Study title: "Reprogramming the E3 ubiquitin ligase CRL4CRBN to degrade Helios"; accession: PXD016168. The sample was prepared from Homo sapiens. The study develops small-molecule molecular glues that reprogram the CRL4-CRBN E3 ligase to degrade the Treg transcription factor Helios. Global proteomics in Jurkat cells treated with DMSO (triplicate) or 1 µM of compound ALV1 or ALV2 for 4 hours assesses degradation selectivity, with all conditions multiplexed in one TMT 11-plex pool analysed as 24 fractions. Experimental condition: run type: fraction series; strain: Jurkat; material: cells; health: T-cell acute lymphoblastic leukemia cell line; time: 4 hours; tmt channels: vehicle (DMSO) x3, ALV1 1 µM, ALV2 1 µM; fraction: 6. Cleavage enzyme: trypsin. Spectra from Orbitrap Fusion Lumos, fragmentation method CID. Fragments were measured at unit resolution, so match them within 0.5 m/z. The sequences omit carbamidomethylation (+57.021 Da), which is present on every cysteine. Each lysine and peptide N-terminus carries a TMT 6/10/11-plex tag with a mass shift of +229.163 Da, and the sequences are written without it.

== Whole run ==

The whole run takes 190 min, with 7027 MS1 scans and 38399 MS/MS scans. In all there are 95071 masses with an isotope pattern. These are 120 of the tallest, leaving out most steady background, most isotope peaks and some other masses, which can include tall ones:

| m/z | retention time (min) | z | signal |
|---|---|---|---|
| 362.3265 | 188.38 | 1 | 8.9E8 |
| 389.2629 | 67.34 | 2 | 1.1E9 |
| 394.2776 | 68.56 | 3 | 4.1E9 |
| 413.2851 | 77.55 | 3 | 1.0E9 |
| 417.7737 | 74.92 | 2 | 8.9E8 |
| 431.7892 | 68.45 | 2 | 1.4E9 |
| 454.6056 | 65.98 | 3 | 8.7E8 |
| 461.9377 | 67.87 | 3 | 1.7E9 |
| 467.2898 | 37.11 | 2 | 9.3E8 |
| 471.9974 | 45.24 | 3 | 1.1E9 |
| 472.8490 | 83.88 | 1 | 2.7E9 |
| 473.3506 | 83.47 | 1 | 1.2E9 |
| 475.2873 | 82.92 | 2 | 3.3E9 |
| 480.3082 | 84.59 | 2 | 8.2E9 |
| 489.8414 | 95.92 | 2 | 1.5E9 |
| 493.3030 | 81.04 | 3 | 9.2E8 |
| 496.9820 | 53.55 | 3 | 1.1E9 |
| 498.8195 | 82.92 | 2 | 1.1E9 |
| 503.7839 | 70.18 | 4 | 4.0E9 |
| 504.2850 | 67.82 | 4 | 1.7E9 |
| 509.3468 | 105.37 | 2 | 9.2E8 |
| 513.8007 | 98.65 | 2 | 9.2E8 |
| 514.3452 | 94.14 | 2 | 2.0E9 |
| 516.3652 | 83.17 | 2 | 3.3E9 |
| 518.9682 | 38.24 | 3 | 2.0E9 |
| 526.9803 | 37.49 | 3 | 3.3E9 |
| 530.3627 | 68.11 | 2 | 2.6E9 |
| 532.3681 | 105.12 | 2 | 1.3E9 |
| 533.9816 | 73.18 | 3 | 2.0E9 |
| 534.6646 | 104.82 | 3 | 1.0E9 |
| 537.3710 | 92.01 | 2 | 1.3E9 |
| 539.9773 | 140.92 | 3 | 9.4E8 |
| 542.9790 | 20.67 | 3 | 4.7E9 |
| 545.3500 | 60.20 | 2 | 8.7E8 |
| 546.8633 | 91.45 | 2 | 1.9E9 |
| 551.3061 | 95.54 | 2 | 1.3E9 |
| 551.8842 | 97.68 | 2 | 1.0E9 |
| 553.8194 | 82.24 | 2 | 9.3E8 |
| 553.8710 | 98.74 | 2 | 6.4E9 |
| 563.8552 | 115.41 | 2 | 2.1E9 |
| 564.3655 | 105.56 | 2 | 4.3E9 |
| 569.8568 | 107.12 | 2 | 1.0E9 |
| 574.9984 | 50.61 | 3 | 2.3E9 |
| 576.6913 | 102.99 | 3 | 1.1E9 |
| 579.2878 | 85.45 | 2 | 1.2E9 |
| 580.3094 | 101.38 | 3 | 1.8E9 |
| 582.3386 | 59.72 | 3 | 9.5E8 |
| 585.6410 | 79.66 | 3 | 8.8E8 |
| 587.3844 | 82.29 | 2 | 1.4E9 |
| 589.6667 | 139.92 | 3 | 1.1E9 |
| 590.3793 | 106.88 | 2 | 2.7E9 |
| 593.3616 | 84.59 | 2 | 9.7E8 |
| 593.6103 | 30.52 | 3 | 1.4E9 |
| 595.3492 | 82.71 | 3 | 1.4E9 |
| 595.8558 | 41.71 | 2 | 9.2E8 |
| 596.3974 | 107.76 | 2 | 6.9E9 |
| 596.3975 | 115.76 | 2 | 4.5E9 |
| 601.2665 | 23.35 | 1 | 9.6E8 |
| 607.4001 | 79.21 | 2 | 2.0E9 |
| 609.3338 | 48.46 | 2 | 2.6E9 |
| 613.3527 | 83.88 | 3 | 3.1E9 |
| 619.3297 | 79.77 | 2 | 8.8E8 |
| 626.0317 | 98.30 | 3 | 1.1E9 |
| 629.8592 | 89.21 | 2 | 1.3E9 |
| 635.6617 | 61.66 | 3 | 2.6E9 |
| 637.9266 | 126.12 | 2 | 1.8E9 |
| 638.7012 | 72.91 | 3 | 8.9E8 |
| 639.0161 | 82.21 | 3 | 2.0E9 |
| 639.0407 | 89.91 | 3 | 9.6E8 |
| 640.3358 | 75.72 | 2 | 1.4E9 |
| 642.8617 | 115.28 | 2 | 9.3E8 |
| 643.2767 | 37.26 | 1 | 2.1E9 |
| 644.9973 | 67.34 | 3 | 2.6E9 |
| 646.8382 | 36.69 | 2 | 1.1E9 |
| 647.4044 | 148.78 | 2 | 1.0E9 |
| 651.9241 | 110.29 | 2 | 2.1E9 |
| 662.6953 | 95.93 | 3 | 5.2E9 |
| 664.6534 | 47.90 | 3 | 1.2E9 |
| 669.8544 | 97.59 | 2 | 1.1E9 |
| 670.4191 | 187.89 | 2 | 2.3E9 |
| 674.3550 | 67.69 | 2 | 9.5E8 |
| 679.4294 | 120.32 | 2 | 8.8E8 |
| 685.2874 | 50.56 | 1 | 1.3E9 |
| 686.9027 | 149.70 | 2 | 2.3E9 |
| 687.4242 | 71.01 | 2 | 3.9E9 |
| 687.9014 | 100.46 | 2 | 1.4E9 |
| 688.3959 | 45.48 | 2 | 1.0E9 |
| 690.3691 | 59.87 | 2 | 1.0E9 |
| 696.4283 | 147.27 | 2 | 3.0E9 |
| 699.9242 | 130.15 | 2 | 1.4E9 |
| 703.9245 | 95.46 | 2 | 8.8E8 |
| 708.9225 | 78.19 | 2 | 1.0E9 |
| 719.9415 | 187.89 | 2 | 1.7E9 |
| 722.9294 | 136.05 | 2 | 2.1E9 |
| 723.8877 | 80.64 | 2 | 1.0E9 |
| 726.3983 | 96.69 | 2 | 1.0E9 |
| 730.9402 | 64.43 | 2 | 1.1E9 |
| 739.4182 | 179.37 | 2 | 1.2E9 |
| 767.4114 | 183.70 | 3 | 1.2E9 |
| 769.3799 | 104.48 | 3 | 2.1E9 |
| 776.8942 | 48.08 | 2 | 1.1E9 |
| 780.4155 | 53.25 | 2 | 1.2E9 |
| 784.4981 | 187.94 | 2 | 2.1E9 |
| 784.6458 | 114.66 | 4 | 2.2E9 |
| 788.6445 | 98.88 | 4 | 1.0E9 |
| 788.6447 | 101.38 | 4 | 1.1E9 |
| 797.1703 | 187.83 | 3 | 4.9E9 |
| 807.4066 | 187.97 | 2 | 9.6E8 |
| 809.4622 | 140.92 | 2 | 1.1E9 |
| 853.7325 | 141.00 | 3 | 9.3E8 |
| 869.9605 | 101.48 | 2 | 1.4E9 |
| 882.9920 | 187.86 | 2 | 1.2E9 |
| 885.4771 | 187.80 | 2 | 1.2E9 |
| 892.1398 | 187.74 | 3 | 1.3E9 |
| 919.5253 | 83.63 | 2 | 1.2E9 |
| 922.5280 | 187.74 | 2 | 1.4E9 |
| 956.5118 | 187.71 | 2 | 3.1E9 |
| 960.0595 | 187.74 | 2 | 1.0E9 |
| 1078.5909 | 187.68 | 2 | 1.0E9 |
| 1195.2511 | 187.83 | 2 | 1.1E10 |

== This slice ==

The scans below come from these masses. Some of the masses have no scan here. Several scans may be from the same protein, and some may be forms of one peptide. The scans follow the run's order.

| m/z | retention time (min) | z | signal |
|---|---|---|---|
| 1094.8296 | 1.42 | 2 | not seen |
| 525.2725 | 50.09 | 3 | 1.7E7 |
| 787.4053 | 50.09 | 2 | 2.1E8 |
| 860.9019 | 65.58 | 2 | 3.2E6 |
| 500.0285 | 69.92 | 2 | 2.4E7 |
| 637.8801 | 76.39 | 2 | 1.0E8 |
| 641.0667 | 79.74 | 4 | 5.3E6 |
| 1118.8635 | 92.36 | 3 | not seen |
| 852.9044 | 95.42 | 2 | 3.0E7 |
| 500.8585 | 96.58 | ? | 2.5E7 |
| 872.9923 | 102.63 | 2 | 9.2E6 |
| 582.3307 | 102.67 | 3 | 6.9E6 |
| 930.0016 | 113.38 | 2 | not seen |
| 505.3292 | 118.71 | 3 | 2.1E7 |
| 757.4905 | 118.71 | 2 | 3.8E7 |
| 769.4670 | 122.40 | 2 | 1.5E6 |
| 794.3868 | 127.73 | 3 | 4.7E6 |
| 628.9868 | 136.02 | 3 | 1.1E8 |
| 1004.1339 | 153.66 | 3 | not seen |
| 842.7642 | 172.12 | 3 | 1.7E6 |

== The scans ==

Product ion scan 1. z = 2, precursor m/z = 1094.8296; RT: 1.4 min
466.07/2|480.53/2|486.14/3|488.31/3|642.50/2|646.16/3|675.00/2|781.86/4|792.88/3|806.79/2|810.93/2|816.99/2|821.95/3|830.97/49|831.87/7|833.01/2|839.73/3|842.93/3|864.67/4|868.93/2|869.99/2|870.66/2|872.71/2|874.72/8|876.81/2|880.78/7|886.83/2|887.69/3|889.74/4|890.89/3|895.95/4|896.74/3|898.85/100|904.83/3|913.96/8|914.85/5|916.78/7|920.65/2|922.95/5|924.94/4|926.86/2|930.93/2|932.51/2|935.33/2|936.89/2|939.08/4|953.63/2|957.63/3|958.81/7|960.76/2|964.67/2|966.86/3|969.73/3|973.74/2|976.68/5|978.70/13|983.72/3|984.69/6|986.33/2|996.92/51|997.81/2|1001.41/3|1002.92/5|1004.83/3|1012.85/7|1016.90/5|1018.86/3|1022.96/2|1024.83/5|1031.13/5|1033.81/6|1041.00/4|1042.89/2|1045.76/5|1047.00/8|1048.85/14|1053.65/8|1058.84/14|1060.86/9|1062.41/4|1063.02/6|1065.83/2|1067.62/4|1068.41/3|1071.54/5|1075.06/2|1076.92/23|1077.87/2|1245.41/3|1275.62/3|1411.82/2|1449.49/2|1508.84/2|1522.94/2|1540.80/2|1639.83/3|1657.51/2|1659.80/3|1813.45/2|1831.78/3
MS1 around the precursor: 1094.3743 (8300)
Top candidate: none found

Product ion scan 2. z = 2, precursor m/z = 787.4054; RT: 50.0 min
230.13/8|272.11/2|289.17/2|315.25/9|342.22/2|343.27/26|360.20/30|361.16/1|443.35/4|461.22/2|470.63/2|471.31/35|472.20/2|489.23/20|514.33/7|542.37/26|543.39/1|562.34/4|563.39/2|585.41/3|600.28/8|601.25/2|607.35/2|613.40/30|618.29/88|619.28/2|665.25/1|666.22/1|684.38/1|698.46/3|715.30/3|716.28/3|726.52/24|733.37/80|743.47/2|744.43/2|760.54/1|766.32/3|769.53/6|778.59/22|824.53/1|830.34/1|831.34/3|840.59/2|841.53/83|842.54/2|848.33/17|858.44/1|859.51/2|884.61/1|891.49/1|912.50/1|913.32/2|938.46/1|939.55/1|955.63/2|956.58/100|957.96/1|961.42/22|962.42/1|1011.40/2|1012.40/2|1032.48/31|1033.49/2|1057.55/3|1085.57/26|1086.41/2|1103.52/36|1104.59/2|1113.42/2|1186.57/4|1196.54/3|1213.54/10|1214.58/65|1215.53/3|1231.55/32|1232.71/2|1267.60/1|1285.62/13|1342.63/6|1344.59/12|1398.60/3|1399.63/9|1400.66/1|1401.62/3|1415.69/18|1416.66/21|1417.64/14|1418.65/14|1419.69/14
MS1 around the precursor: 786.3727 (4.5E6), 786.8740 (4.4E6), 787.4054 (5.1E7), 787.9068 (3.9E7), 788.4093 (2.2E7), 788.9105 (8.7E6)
Top candidate: LQAALDDEEAGGR - 99%
Marked peaks:
289.17 y(3)
360.20 y(4)
489.23 y(5)
618.29 y(6)
733.37 y(7)
848.33 y(8)
961.42 y(9)
1032.48 y(10)
1103.52 y(11)
1231.55 y(12)
343.27 b(1)
471.31 b(2)
542.37 b(3)
613.40 b(4)
726.52 b(5)
841.53 b(6)
956.58 b(7)
1085.57 b(8)
1214.58 b(9)
1285.62 b(10)
1342.63 b(11)
1399.63 b(12)
272.11 y(3)-NH3
600.28 y(6)-H2O
715.30 y(7)-H2O
831.34 y(8)-NH3
1213.54 y(12)-H2O
1196.54 b(9)-H2O
315.25 a(1)
443.35 a(2)
514.33 a(3)
585.41 a(4)
698.46 a(5)
1057.55 a(8)
1186.57 a(9)
778.59 p-H2O 2+
361.16 y(4) 13C
543.39 b(3) 13C
619.28 y(6) 13C
842.54 b(6) 13C
962.42 y(9) 13C
1033.49 y(10) 13C
1104.59 y(11) 13C
1215.53 b(9) 13C
1232.71 y(12) 13C
1400.66 b(12) 13C

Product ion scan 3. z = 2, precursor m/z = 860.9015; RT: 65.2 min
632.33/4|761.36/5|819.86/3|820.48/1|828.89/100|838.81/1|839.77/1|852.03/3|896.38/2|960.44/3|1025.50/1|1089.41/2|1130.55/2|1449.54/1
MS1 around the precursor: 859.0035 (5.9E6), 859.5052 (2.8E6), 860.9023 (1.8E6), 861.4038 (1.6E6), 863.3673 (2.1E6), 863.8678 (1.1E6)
Top candidate: SWEEPNWM[Oxidation]GSPR - 90%
Marked peaks:
960.44 y(8)
632.33 b(3)
761.36 b(4)
1449.54 b(10)
852.03 p-H2O 2+

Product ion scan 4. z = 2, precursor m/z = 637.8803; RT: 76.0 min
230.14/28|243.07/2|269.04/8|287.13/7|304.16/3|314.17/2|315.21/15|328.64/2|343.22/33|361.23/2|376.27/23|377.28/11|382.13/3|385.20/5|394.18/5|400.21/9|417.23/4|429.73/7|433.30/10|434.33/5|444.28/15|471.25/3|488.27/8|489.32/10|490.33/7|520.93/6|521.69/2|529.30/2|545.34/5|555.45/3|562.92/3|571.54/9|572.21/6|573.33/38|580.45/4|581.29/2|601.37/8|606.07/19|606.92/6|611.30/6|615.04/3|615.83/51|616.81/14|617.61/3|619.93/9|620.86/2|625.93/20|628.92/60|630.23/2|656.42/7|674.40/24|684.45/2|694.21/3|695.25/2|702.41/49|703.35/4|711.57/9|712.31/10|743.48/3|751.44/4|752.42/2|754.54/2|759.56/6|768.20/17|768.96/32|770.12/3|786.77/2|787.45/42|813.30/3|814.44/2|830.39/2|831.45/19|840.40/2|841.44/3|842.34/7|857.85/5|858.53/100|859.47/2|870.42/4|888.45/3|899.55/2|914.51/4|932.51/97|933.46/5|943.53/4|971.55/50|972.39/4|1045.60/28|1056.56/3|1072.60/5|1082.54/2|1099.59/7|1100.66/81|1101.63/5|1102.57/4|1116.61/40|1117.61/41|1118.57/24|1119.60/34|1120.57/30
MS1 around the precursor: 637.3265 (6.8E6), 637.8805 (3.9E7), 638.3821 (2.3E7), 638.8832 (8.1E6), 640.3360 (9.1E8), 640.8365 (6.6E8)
Top candidate: LTQ[Deamidated]TLAIER - 99%
Marked peaks:
304.16 y(2)
417.23 y(3)
488.27 y(4)
601.37 y(5)
702.41 y(6)
831.45 y(7)
932.51 y(8)
343.22 b(1)
444.28 b(2)
573.33 b(3)
674.40 b(4)
787.45 b(5)
858.53 b(6)
971.55 b(7)
1100.66 b(8)
287.13 y(2)-NH3
400.21 y(3)-NH3
471.25 y(4)-NH3
684.45 y(6)-H2O
914.51 y(8)-H2O
656.42 b(4)-H2O
840.40 b(6)-H2O
841.44 b(6)-NH3
1082.54 b(8)-H2O
315.21 a(1)
545.34 a(3)
1072.60 a(8)
628.92 p-H2O 2+
703.35 y(6) 13C
859.47 b(6) 13C
933.46 y(8) 13C
972.39 b(7) 13C
1101.63 b(8) 13C

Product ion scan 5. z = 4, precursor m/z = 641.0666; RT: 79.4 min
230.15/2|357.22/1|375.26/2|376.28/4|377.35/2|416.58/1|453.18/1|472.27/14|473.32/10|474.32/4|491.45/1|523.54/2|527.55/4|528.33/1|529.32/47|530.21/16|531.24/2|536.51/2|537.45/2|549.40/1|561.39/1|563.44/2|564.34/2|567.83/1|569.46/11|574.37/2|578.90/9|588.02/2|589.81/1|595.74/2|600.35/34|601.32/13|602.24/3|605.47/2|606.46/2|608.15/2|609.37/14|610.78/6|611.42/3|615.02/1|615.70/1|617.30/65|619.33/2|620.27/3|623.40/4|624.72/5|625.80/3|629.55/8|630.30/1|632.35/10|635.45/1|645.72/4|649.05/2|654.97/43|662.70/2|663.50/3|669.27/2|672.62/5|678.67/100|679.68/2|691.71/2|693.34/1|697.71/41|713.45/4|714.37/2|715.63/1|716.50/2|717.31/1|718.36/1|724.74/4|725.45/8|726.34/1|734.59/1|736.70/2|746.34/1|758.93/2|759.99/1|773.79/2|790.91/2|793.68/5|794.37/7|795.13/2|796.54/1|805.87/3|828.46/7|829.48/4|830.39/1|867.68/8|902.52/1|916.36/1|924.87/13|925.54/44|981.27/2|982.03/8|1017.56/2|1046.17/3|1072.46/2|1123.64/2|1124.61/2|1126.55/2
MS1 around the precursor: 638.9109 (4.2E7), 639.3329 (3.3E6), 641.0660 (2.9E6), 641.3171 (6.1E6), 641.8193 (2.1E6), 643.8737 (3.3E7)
Top candidate: REHINLGCDM[Oxidation]DFDIAGPSIR - 99%
Marked peaks:
472.27 y(4)
529.32 y(5)
600.35 y(6)
713.45 y(7)
828.46 y(8)
605.47 b(8) 2+
867.68 b(12) 2+
578.90 b(12) 3+
924.87 b(13) 2+
617.30 b(13) 3+
654.97 b(14) 3+
678.67 b(15) 3+
697.71 b(16) 3+
530.21 y(5) 13C
601.32 y(6) 13C
829.48 y(8) 13C

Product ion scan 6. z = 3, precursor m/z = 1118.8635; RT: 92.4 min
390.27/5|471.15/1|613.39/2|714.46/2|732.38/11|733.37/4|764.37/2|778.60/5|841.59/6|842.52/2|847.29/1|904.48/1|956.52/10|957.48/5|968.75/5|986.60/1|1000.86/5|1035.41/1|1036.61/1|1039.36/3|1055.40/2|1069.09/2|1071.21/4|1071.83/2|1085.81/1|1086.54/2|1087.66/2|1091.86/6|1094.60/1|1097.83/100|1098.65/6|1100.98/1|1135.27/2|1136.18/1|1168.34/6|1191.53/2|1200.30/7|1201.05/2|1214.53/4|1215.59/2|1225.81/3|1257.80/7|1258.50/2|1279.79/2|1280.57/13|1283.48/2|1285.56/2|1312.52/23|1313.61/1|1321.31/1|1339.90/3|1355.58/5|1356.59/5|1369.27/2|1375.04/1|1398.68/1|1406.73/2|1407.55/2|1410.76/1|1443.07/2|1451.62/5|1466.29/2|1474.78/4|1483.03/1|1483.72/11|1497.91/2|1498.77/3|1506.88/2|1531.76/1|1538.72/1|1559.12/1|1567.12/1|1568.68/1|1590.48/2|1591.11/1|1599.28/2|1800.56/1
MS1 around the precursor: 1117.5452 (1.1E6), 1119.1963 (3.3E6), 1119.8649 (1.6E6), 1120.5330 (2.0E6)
Compared with scan 2, the neutral mass is about 1780.77 Da heavier. Recurring here: that scan's b(6), b(7) and b(9).
Top candidate: LQAALDDEEAGGRPAM[Oxidation]EPGN[Ammonia-loss]GSLDLGGDSAGR - 65% or none of these - 35%
Marked peaks:
390.27 y(4)
732.38 y(8)
1355.58 y(15)
1071.21 y(23) 2+
1200.30 y(25) 2+
841.59 b(6)
956.52 b(7)
1214.53 b(9)
778.60 b(13) 2+
1312.52 b(24) 2+
733.37 y(8) 13C
842.52 b(6) 13C
957.48 b(7) 13C
1215.59 b(9) 13C
1356.59 y(15) 13C

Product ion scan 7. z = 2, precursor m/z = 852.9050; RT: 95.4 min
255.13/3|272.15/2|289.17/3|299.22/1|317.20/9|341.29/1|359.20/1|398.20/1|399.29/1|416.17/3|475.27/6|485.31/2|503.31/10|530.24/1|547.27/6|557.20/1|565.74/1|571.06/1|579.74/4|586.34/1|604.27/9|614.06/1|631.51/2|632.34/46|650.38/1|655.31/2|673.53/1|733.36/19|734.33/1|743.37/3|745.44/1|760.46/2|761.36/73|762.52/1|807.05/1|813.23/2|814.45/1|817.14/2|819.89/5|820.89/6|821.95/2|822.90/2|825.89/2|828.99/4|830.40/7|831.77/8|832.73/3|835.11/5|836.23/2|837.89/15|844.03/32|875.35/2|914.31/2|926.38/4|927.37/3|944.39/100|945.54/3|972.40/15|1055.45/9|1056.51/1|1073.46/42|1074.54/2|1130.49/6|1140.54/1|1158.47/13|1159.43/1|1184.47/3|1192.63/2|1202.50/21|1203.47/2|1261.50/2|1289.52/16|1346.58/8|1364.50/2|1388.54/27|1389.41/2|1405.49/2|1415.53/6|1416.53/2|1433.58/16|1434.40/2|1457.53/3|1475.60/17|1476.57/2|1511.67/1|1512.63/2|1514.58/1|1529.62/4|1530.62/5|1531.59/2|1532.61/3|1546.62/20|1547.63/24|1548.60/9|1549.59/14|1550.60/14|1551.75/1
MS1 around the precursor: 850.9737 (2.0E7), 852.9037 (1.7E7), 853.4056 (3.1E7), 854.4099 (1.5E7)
Relative to scan 3, the neutral mass is about 15.99 Da lighter. The peaks in common include scan 3's b(3) and b(4). Shifted by that mass: scan 3's b(10) to 1433.58, y(8) to 944.39.
Top candidate: SWEEPNWMGSPR - 99%
Marked peaks:
272.15 y(2)
359.20 y(3)
416.17 y(4)
547.27 y(5)
733.36 y(6)
944.39 y(8)
1073.46 y(9)
1202.50 y(10)
1388.54 y(11)
317.20 b(1)
503.31 b(2)
632.34 b(3)
761.36 b(4)
972.40 b(6)
1158.47 b(7)
1289.52 b(8)
1346.58 b(9)
1433.58 b(10)
1530.62 b(11)
255.13 y(2)-NH3
926.38 y(8)-H2O
1055.45 y(9)-H2O
1184.47 y(10)-H2O
743.37 b(4)-H2O
1415.53 b(10)-H2O
289.17 a(1)
475.27 a(2)
604.27 a(3)
1130.49 a(7)
844.03 p-H2O 2+
734.33 y(6) 13C
762.52 b(4) 13C
945.54 y(8) 13C
1074.54 y(9) 13C
1159.43 b(7) 13C
1203.47 y(10) 13C
1389.41 y(11) 13C
1434.40 b(10) 13C
1531.59 b(11) 13C

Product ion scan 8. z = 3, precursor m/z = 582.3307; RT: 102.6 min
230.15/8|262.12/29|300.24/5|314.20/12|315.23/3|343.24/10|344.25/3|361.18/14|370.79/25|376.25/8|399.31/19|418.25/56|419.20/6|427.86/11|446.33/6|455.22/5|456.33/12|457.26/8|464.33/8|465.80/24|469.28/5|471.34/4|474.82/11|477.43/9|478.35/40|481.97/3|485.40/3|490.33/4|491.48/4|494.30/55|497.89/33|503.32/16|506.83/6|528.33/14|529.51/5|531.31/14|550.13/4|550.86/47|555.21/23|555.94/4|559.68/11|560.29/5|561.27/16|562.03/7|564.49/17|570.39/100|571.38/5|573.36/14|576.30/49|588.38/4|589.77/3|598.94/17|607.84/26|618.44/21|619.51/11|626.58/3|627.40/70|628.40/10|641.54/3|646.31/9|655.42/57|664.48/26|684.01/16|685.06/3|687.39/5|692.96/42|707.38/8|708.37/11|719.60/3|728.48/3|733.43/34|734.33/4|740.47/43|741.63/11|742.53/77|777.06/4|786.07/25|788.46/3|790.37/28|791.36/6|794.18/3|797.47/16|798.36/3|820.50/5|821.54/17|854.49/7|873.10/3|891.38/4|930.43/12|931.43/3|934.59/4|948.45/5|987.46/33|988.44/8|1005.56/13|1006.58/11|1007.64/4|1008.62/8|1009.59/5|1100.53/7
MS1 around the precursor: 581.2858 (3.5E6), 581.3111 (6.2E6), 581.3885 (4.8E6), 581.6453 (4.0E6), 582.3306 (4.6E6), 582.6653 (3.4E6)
Top candidate: LQGVLGGTGDSLGVSR - 99%
Marked peaks:
262.12 y(2)
361.18 y(3)
418.25 y(4)
531.31 y(5)
618.44 y(6)
733.43 y(7)
790.37 y(8)
891.38 y(9)
446.33 y(9) 2+
948.45 y(10)
474.82 y(10) 2+
1005.56 y(11)
503.32 y(11) 2+
559.68 y(12) 2+
343.24 b(1)
471.34 b(2)
528.33 b(3)
627.40 b(4)
740.47 b(5)
797.47 b(6)
854.49 b(7)
478.35 b(8) 2+
506.83 b(9) 2+
564.49 b(10) 2+
607.84 b(11) 2+
664.48 b(12) 2+
692.96 b(13) 2+
742.53 b(14) 2+
786.07 b(15) 2+
930.43 y(10)-H2O
1100.53 y(12)-H2O
497.89 b(9)-H2O 2+
598.94 b(11)-H2O 2+
655.42 b(12)-H2O 2+
684.01 b(13)-H2O 2+
576.30 p-H2O 3+
419.20 y(4) 13C
529.51 b(3) 13C
619.51 y(6) 13C
628.40 b(4) 13C
734.33 y(7) 13C
741.63 b(5) 13C
791.36 y(8) 13C
798.36 b(6) 13C

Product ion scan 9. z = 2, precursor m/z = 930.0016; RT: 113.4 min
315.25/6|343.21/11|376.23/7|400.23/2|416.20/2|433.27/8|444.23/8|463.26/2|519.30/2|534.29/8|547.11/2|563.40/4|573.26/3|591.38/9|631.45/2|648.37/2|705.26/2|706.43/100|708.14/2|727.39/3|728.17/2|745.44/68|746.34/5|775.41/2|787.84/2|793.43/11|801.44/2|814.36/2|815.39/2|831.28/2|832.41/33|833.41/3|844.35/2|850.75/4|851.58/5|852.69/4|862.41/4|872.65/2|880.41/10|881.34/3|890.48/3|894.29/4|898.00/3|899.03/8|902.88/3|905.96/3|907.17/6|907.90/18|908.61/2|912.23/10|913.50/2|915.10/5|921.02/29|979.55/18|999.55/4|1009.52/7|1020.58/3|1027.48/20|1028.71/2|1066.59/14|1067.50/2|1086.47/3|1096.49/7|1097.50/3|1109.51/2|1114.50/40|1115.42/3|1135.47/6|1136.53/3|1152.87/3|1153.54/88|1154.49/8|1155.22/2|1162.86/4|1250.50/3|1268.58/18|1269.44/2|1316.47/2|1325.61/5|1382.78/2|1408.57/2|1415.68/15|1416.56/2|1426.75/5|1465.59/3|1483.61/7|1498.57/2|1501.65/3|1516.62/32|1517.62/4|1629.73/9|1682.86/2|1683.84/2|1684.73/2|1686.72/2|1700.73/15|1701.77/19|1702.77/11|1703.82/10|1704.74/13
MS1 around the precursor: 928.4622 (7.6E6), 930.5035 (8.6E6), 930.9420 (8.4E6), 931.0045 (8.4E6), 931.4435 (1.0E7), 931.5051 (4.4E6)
Top candidate: LTFDSSFSPNTGK - 99%
Marked peaks:
376.23 y(1)
433.27 y(2)
534.29 y(3)
648.37 y(4)
745.44 y(5)
832.41 y(6)
979.55 y(7)
1066.59 y(8)
1153.54 y(9)
1268.58 y(10)
1415.68 y(11)
1516.62 y(12)
343.21 b(1)
444.23 b(2)
591.38 b(3)
706.43 b(4)
793.43 b(5)
880.41 b(6)
1027.48 b(7)
1114.50 b(8)
1325.61 b(10)
1426.75 b(11)
1483.61 b(12)
727.39 y(5)-H2O
814.36 y(6)-H2O
815.39 y(6)-NH3
1135.47 y(9)-H2O
1250.50 y(10)-H2O
573.26 b(3)-H2O
775.41 b(5)-H2O
862.41 b(6)-H2O
1009.52 b(7)-H2O
1096.49 b(8)-H2O
1408.57 b(11)-H2O
1465.59 b(12)-H2O
315.25 a(1)
563.40 a(3)
999.55 a(7)
921.02 p-H2O 2+
746.34 y(5) 13C
833.41 y(6) 13C
881.34 b(6) 13C
1067.50 y(8) 13C
1097.50 b(8)-H2O 13C
1115.42 b(8) 13C
1154.49 y(9) 13C
1269.44 y(10) 13C
1416.56 y(11) 13C
1517.62 y(12) 13C

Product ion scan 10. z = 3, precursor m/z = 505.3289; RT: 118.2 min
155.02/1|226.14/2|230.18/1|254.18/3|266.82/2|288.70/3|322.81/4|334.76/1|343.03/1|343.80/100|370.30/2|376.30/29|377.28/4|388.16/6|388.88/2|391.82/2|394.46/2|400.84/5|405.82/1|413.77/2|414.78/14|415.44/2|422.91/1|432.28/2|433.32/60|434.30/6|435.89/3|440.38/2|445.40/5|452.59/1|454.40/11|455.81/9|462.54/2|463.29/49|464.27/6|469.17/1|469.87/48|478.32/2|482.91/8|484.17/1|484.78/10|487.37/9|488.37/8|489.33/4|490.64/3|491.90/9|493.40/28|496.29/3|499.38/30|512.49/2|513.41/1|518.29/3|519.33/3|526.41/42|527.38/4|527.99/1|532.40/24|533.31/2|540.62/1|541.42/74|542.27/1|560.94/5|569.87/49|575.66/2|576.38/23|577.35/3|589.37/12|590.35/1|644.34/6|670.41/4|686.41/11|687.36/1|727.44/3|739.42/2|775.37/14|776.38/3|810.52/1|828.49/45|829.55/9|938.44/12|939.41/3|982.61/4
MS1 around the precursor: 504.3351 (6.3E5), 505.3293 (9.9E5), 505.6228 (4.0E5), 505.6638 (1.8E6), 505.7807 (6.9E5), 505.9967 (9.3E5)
Top candidate: ILLTGTPGVGK - 99%
Marked peaks:
376.30 y(1)
433.32 y(2)
532.40 y(3)
589.37 y(4)
686.41 y(5)
343.80 y(5) 2+
670.41 b(4)
727.44 b(5)
828.49 b(6)
414.78 b(6) 2+
463.29 b(7) 2+
982.61 b(8)
491.90 b(8) 2+
569.87 b(10) 2+
454.40 b(7)-H2O 2+
482.91 b(8)-H2O 2+
560.94 b(10)-H2O 2+
541.42 a(3) or b(9) 2+
499.38 p-H2O 3+
377.28 y(1) 13C
434.30 y(2) 13C
533.31 y(3) 13C
590.35 y(4) 13C
687.36 y(5) 13C
829.55 b(6) 13C

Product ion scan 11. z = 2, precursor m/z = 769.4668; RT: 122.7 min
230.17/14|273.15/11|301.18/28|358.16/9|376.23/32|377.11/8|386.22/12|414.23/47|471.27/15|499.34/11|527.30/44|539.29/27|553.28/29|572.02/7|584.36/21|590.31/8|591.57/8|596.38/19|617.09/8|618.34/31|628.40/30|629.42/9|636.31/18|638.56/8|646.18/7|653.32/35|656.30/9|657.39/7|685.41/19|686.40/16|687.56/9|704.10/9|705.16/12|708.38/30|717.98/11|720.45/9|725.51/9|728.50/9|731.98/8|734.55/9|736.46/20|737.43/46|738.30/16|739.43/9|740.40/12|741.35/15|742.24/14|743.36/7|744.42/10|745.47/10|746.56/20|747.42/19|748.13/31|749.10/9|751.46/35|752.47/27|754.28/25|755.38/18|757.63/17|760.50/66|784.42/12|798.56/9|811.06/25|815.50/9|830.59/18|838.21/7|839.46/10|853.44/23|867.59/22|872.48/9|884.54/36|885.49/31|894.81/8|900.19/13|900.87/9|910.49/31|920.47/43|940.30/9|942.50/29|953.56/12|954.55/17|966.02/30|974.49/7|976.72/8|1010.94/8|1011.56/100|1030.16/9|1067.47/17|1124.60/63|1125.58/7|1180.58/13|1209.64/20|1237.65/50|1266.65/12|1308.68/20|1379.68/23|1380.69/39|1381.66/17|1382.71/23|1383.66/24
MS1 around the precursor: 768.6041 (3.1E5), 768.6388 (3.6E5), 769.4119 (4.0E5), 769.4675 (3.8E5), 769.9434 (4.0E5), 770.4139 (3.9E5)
Top candidate: ALLGTSLGPGLGPR - 99%
Marked peaks:
596.38 y(6)
653.32 y(7)
853.44 y(9)
954.55 y(10)
1011.56 y(11)
1124.60 y(12)
1237.65 y(13)
301.18 b(1)
414.23 b(2)
527.30 b(3)
584.36 b(4)
685.41 b(5)
942.50 b(8)
1209.64 b(11)
1266.65 b(12)
636.31 y(7)-NH3
867.59 b(7)-H2O
273.15 a(1)
386.22 a(2)
744.42 a(6)
499.34 a(3) or y(5)
760.50 p-H2O 2+
1125.58 y(12) 13C

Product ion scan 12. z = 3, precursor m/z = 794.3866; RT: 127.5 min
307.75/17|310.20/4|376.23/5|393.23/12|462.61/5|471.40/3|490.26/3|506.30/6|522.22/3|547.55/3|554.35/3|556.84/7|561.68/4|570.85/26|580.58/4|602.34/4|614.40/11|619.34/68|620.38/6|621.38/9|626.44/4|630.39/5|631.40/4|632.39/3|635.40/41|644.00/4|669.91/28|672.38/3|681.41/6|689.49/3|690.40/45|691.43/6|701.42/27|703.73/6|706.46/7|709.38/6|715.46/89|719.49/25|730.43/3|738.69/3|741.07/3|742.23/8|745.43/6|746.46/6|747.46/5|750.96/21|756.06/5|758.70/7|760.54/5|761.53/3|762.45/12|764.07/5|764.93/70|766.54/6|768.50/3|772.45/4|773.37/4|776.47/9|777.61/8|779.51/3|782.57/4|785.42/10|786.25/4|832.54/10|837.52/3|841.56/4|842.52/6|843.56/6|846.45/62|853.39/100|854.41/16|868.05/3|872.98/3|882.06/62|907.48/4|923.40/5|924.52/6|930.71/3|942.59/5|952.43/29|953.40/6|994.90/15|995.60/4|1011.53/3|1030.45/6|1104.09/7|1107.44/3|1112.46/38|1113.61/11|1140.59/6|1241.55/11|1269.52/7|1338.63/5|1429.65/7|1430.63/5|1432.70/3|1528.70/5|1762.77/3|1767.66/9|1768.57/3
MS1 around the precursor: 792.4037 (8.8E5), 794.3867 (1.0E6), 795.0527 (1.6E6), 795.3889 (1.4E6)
Top candidate: RLDYFSEECVYAPEAFR - 99%
Marked peaks:
393.23 y(3)
522.22 y(4)
619.34 y(5)
310.20 y(5) 2+
690.40 y(6)
853.39 y(7)
952.43 y(8)
1112.46 y(9)
556.84 y(9) 2+
1241.55 y(10)
621.38 y(10) 2+
1767.66 y(14)
614.40 b(3)
307.75 b(3) 2+
924.52 b(5)
1011.53 b(6)
506.30 b(6) 2+
1140.59 b(7)
570.85 b(7) 2+
635.40 b(8) 2+
1429.65 b(9)
715.46 b(9) 2+
1528.70 b(10)
764.93 b(10) 2+
846.45 b(11) 2+
1762.77 b(12)
882.06 b(12) 2+
994.90 b(14) 2+
1030.45 b(15) 2+
1104.09 b(16) 2+
376.23 y(3)-NH3
602.34 y(5)-NH3
672.38 y(6)-H2O
907.48 b(5)-NH3
471.40 a(2)
620.38 y(5) 13C
691.43 y(6) 13C
854.41 y(7) 13C
953.40 y(8) 13C
1113.61 y(9) 13C
1430.63 b(9) 13C
1768.57 y(14) 13C

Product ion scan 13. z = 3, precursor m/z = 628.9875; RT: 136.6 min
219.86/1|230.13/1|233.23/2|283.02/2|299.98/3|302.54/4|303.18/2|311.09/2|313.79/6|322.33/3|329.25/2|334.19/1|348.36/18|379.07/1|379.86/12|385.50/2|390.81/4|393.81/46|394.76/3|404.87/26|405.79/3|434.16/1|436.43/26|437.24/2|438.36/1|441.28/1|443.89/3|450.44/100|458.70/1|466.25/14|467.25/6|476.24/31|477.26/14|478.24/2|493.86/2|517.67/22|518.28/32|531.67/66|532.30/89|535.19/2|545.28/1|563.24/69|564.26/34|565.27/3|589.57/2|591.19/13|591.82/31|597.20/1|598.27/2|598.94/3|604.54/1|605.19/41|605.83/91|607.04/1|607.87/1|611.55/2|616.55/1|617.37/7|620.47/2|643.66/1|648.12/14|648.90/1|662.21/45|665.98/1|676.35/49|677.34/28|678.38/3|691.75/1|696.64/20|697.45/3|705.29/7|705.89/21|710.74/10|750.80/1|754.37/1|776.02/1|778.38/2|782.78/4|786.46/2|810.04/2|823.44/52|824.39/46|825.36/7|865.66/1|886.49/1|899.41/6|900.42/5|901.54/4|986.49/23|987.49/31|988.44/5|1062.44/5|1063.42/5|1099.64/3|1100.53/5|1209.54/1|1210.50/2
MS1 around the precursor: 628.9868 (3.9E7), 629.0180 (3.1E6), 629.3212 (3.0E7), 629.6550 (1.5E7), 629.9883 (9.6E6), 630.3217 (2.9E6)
Top candidate: VHCCLYFISPFGR - 99%
Marked peaks:
476.24 y(4)
563.24 y(5)
676.35 y(6)
823.44 y(7)
986.49 y(8)
493.86 y(8) 2+
1099.64 y(9)
710.74 y(11) 2+
466.25 b(2)
313.79 b(3) 2+
786.46 b(4)
393.81 b(4) 2+
899.41 b(5)
450.44 b(5) 2+
1062.44 b(6)
531.67 b(6) 2+
605.19 b(7) 2+
662.21 b(8) 2+
705.29 b(9) 2+
564.26 y(5) 13C
677.34 y(6) 13C
900.42 b(5) 13C

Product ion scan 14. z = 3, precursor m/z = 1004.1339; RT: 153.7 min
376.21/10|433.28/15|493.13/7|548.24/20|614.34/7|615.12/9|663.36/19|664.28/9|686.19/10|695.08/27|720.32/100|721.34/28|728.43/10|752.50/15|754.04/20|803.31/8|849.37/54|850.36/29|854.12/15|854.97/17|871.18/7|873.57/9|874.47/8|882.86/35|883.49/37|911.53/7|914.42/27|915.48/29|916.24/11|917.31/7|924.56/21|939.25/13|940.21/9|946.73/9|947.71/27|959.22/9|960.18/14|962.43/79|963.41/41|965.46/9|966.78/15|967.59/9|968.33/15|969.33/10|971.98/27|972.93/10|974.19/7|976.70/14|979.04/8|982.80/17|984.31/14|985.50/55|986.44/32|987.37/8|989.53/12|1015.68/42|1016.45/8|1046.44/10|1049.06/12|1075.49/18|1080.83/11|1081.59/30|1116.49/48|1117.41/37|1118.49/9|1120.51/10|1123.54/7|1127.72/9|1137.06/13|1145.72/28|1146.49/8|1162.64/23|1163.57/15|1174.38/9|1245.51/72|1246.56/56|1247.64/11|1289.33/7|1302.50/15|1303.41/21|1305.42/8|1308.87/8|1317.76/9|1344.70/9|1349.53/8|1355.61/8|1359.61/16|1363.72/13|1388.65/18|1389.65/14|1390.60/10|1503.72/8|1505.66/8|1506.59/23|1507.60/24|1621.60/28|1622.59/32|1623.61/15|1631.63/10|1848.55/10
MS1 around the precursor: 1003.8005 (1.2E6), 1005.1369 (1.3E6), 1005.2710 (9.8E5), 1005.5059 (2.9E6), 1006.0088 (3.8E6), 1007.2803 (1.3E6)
Top candidate: APSENWAMEGGM[Oxidation]DPESLLEGDDGK isolated at M+1 - 99%
Marked peaks:
376.21 y(1)
433.28 y(2)
548.24 y(3)
663.36 y(4)
720.32 y(5)
849.37 y(6)
962.43 y(7)
1075.49 y(8)
1162.64 y(9)
1388.65 y(11)
1503.72 y(12)
752.50 y(12) 2+
882.86 y(15) 2+
947.71 y(16) 2+
614.34 b(4)
728.43 b(5)
914.42 b(6)
985.50 b(7)
493.13 b(7) 2+
1116.49 b(8)
1245.51 b(9)
1302.50 b(10)
1359.61 b(11)
1506.59 b(12)
754.04 b(12) 2+
1621.60 b(13)
924.56 b(15) 2+
1145.72 b(19) 2+
1289.33 b(22) 2+
1317.76 b(23) 2+
915.48 b(15)-H2O 2+
1015.68 b(17)-H2O 2+
968.33 b(16) 2+ or b(7)-NH3
664.28 y(4) 13C
721.34 y(5) 13C
850.36 y(6) 13C
963.41 y(7) 13C
986.44 b(7) 13C
1117.41 b(8) 13C
1163.57 y(9) 13C
1246.56 b(9) 13C
1389.65 y(11) 13C
1507.60 b(12) 13C
1622.59 b(13) 13C

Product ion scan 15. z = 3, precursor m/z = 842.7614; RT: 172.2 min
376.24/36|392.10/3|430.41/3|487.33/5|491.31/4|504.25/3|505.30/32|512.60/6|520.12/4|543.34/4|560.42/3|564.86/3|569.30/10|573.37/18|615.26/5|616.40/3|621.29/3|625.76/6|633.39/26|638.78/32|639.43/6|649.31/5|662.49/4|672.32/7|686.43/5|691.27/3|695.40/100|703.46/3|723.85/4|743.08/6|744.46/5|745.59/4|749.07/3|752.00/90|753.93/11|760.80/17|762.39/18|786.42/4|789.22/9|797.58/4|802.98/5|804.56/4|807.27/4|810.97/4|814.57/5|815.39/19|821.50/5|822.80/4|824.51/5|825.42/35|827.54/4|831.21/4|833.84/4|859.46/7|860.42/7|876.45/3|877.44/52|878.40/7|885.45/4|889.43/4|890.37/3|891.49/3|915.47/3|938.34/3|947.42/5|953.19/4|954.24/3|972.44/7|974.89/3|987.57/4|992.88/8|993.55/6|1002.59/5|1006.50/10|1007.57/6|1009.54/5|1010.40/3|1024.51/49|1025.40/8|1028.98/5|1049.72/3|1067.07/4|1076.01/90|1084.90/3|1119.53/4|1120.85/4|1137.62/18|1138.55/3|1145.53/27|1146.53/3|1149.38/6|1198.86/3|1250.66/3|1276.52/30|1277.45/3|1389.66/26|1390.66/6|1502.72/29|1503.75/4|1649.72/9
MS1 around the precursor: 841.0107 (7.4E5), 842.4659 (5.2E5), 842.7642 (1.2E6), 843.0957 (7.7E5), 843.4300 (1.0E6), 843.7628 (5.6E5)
Top candidate: TVLENEDDMLLFDEQEK - 99%
Marked peaks:
376.24 y(1)
505.30 y(2)
633.39 y(3)
762.39 y(4)
877.44 y(5)
1024.51 y(6)
1137.62 y(7)
569.30 y(7) 2+
1250.66 y(8)
992.88 y(14) 2+
543.34 b(3)
672.32 b(4)
786.42 b(5)
915.47 b(6)
1145.53 b(8)
573.37 b(8) 2+
1276.52 b(9)
638.78 b(9) 2+
1389.66 b(10)
695.40 b(10) 2+
1502.72 b(11)
752.00 b(11) 2+
1649.72 b(12)
825.42 b(12) 2+
947.42 b(14) 2+
1076.01 b(16) 2+
487.33 y(2)-H2O
859.46 y(5)-H2O
860.42 y(5)-NH3
1006.50 y(6)-H2O
1119.53 y(7)-H2O
878.40 y(5) 13C
1007.57 y(6)-H2O 13C
1025.40 y(6) 13C
1138.55 y(7) 13C
1146.53 b(8) 13C
1277.45 b(9) 13C
1390.66 b(10) 13C
1503.75 b(11) 13C

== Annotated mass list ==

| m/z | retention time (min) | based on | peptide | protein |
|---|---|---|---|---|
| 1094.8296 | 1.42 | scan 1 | unknown | - |
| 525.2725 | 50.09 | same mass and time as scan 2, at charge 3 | LQAALDDEEAGGR | HNRNPU |
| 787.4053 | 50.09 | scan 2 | LQAALDDEEAGGR | HNRNPU |
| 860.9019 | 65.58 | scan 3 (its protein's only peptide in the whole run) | SWEEPNWM[Oxidation]GSPR | MIEF1 (rests on one peptide) |
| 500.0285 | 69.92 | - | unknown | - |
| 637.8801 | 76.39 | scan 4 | LTQ[Deamidated]TLAIER | SEPTIN1 |
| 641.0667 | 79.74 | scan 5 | REHINLGCDM[Oxidation]DFDIAGPSIR | VDAC1 |
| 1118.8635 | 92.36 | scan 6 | LQAALDDEEAGGRPAM[Oxidation]EPGN[Ammonia-loss]GSLDLGGDSAGR (uncertain) | HNRNPU, if the peptide is right |
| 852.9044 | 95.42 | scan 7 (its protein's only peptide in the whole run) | SWEEPNWMGSPR | MIEF1 (rests on one peptide) |
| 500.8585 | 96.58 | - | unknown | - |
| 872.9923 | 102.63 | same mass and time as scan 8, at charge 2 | LQGVLGGTGDSLGVSR | PEX6 |
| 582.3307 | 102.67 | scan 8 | LQGVLGGTGDSLGVSR | PEX6 |
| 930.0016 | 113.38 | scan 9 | LTFDSSFSPNTGK | VDAC1 |
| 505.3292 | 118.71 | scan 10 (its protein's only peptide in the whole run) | ILLTGTPGVGK | AK6 (rests on one peptide) |
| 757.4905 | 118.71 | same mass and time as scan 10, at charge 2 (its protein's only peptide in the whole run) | ILLTGTPGVGK | AK6 (rests on one peptide) |
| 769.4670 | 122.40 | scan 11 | ALLGTSLGPGLGPR | PEX6 |
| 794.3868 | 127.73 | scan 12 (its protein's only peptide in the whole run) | RLDYFSEECVYAPEAFR | CTU1 (rests on one peptide) |
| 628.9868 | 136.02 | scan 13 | VHCCLYFISPFGR | SEPTIN1 |
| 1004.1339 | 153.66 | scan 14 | APSENWAMEGGM[Oxidation]DPESLLEGDDGK isolated at M+1 | DNMT1 |
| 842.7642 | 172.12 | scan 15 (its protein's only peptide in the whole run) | TVLENEDDMLLFDEQEK | FAN1 (rests on one peptide) |

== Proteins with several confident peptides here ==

- Scans 4 and 13: 2 peptides of Septin-1 (SEPTIN1, Q8WYJ6). These scans cover residues 68-76 and 139-151 of its 372 residues.
- Scans 5 and 9: 2 peptides of Non-selective voltage-gated ion channel VDAC1 (VDAC1, P21796). These scans cover residues 97-109 and 120-139 of its 283 residues.
- Scans 8 and 11: 2 peptides of Peroxisomal ATPase PEX6 (PEX6, Q13608). These scans cover residues 106-119 and 194-209 of its 980 residues.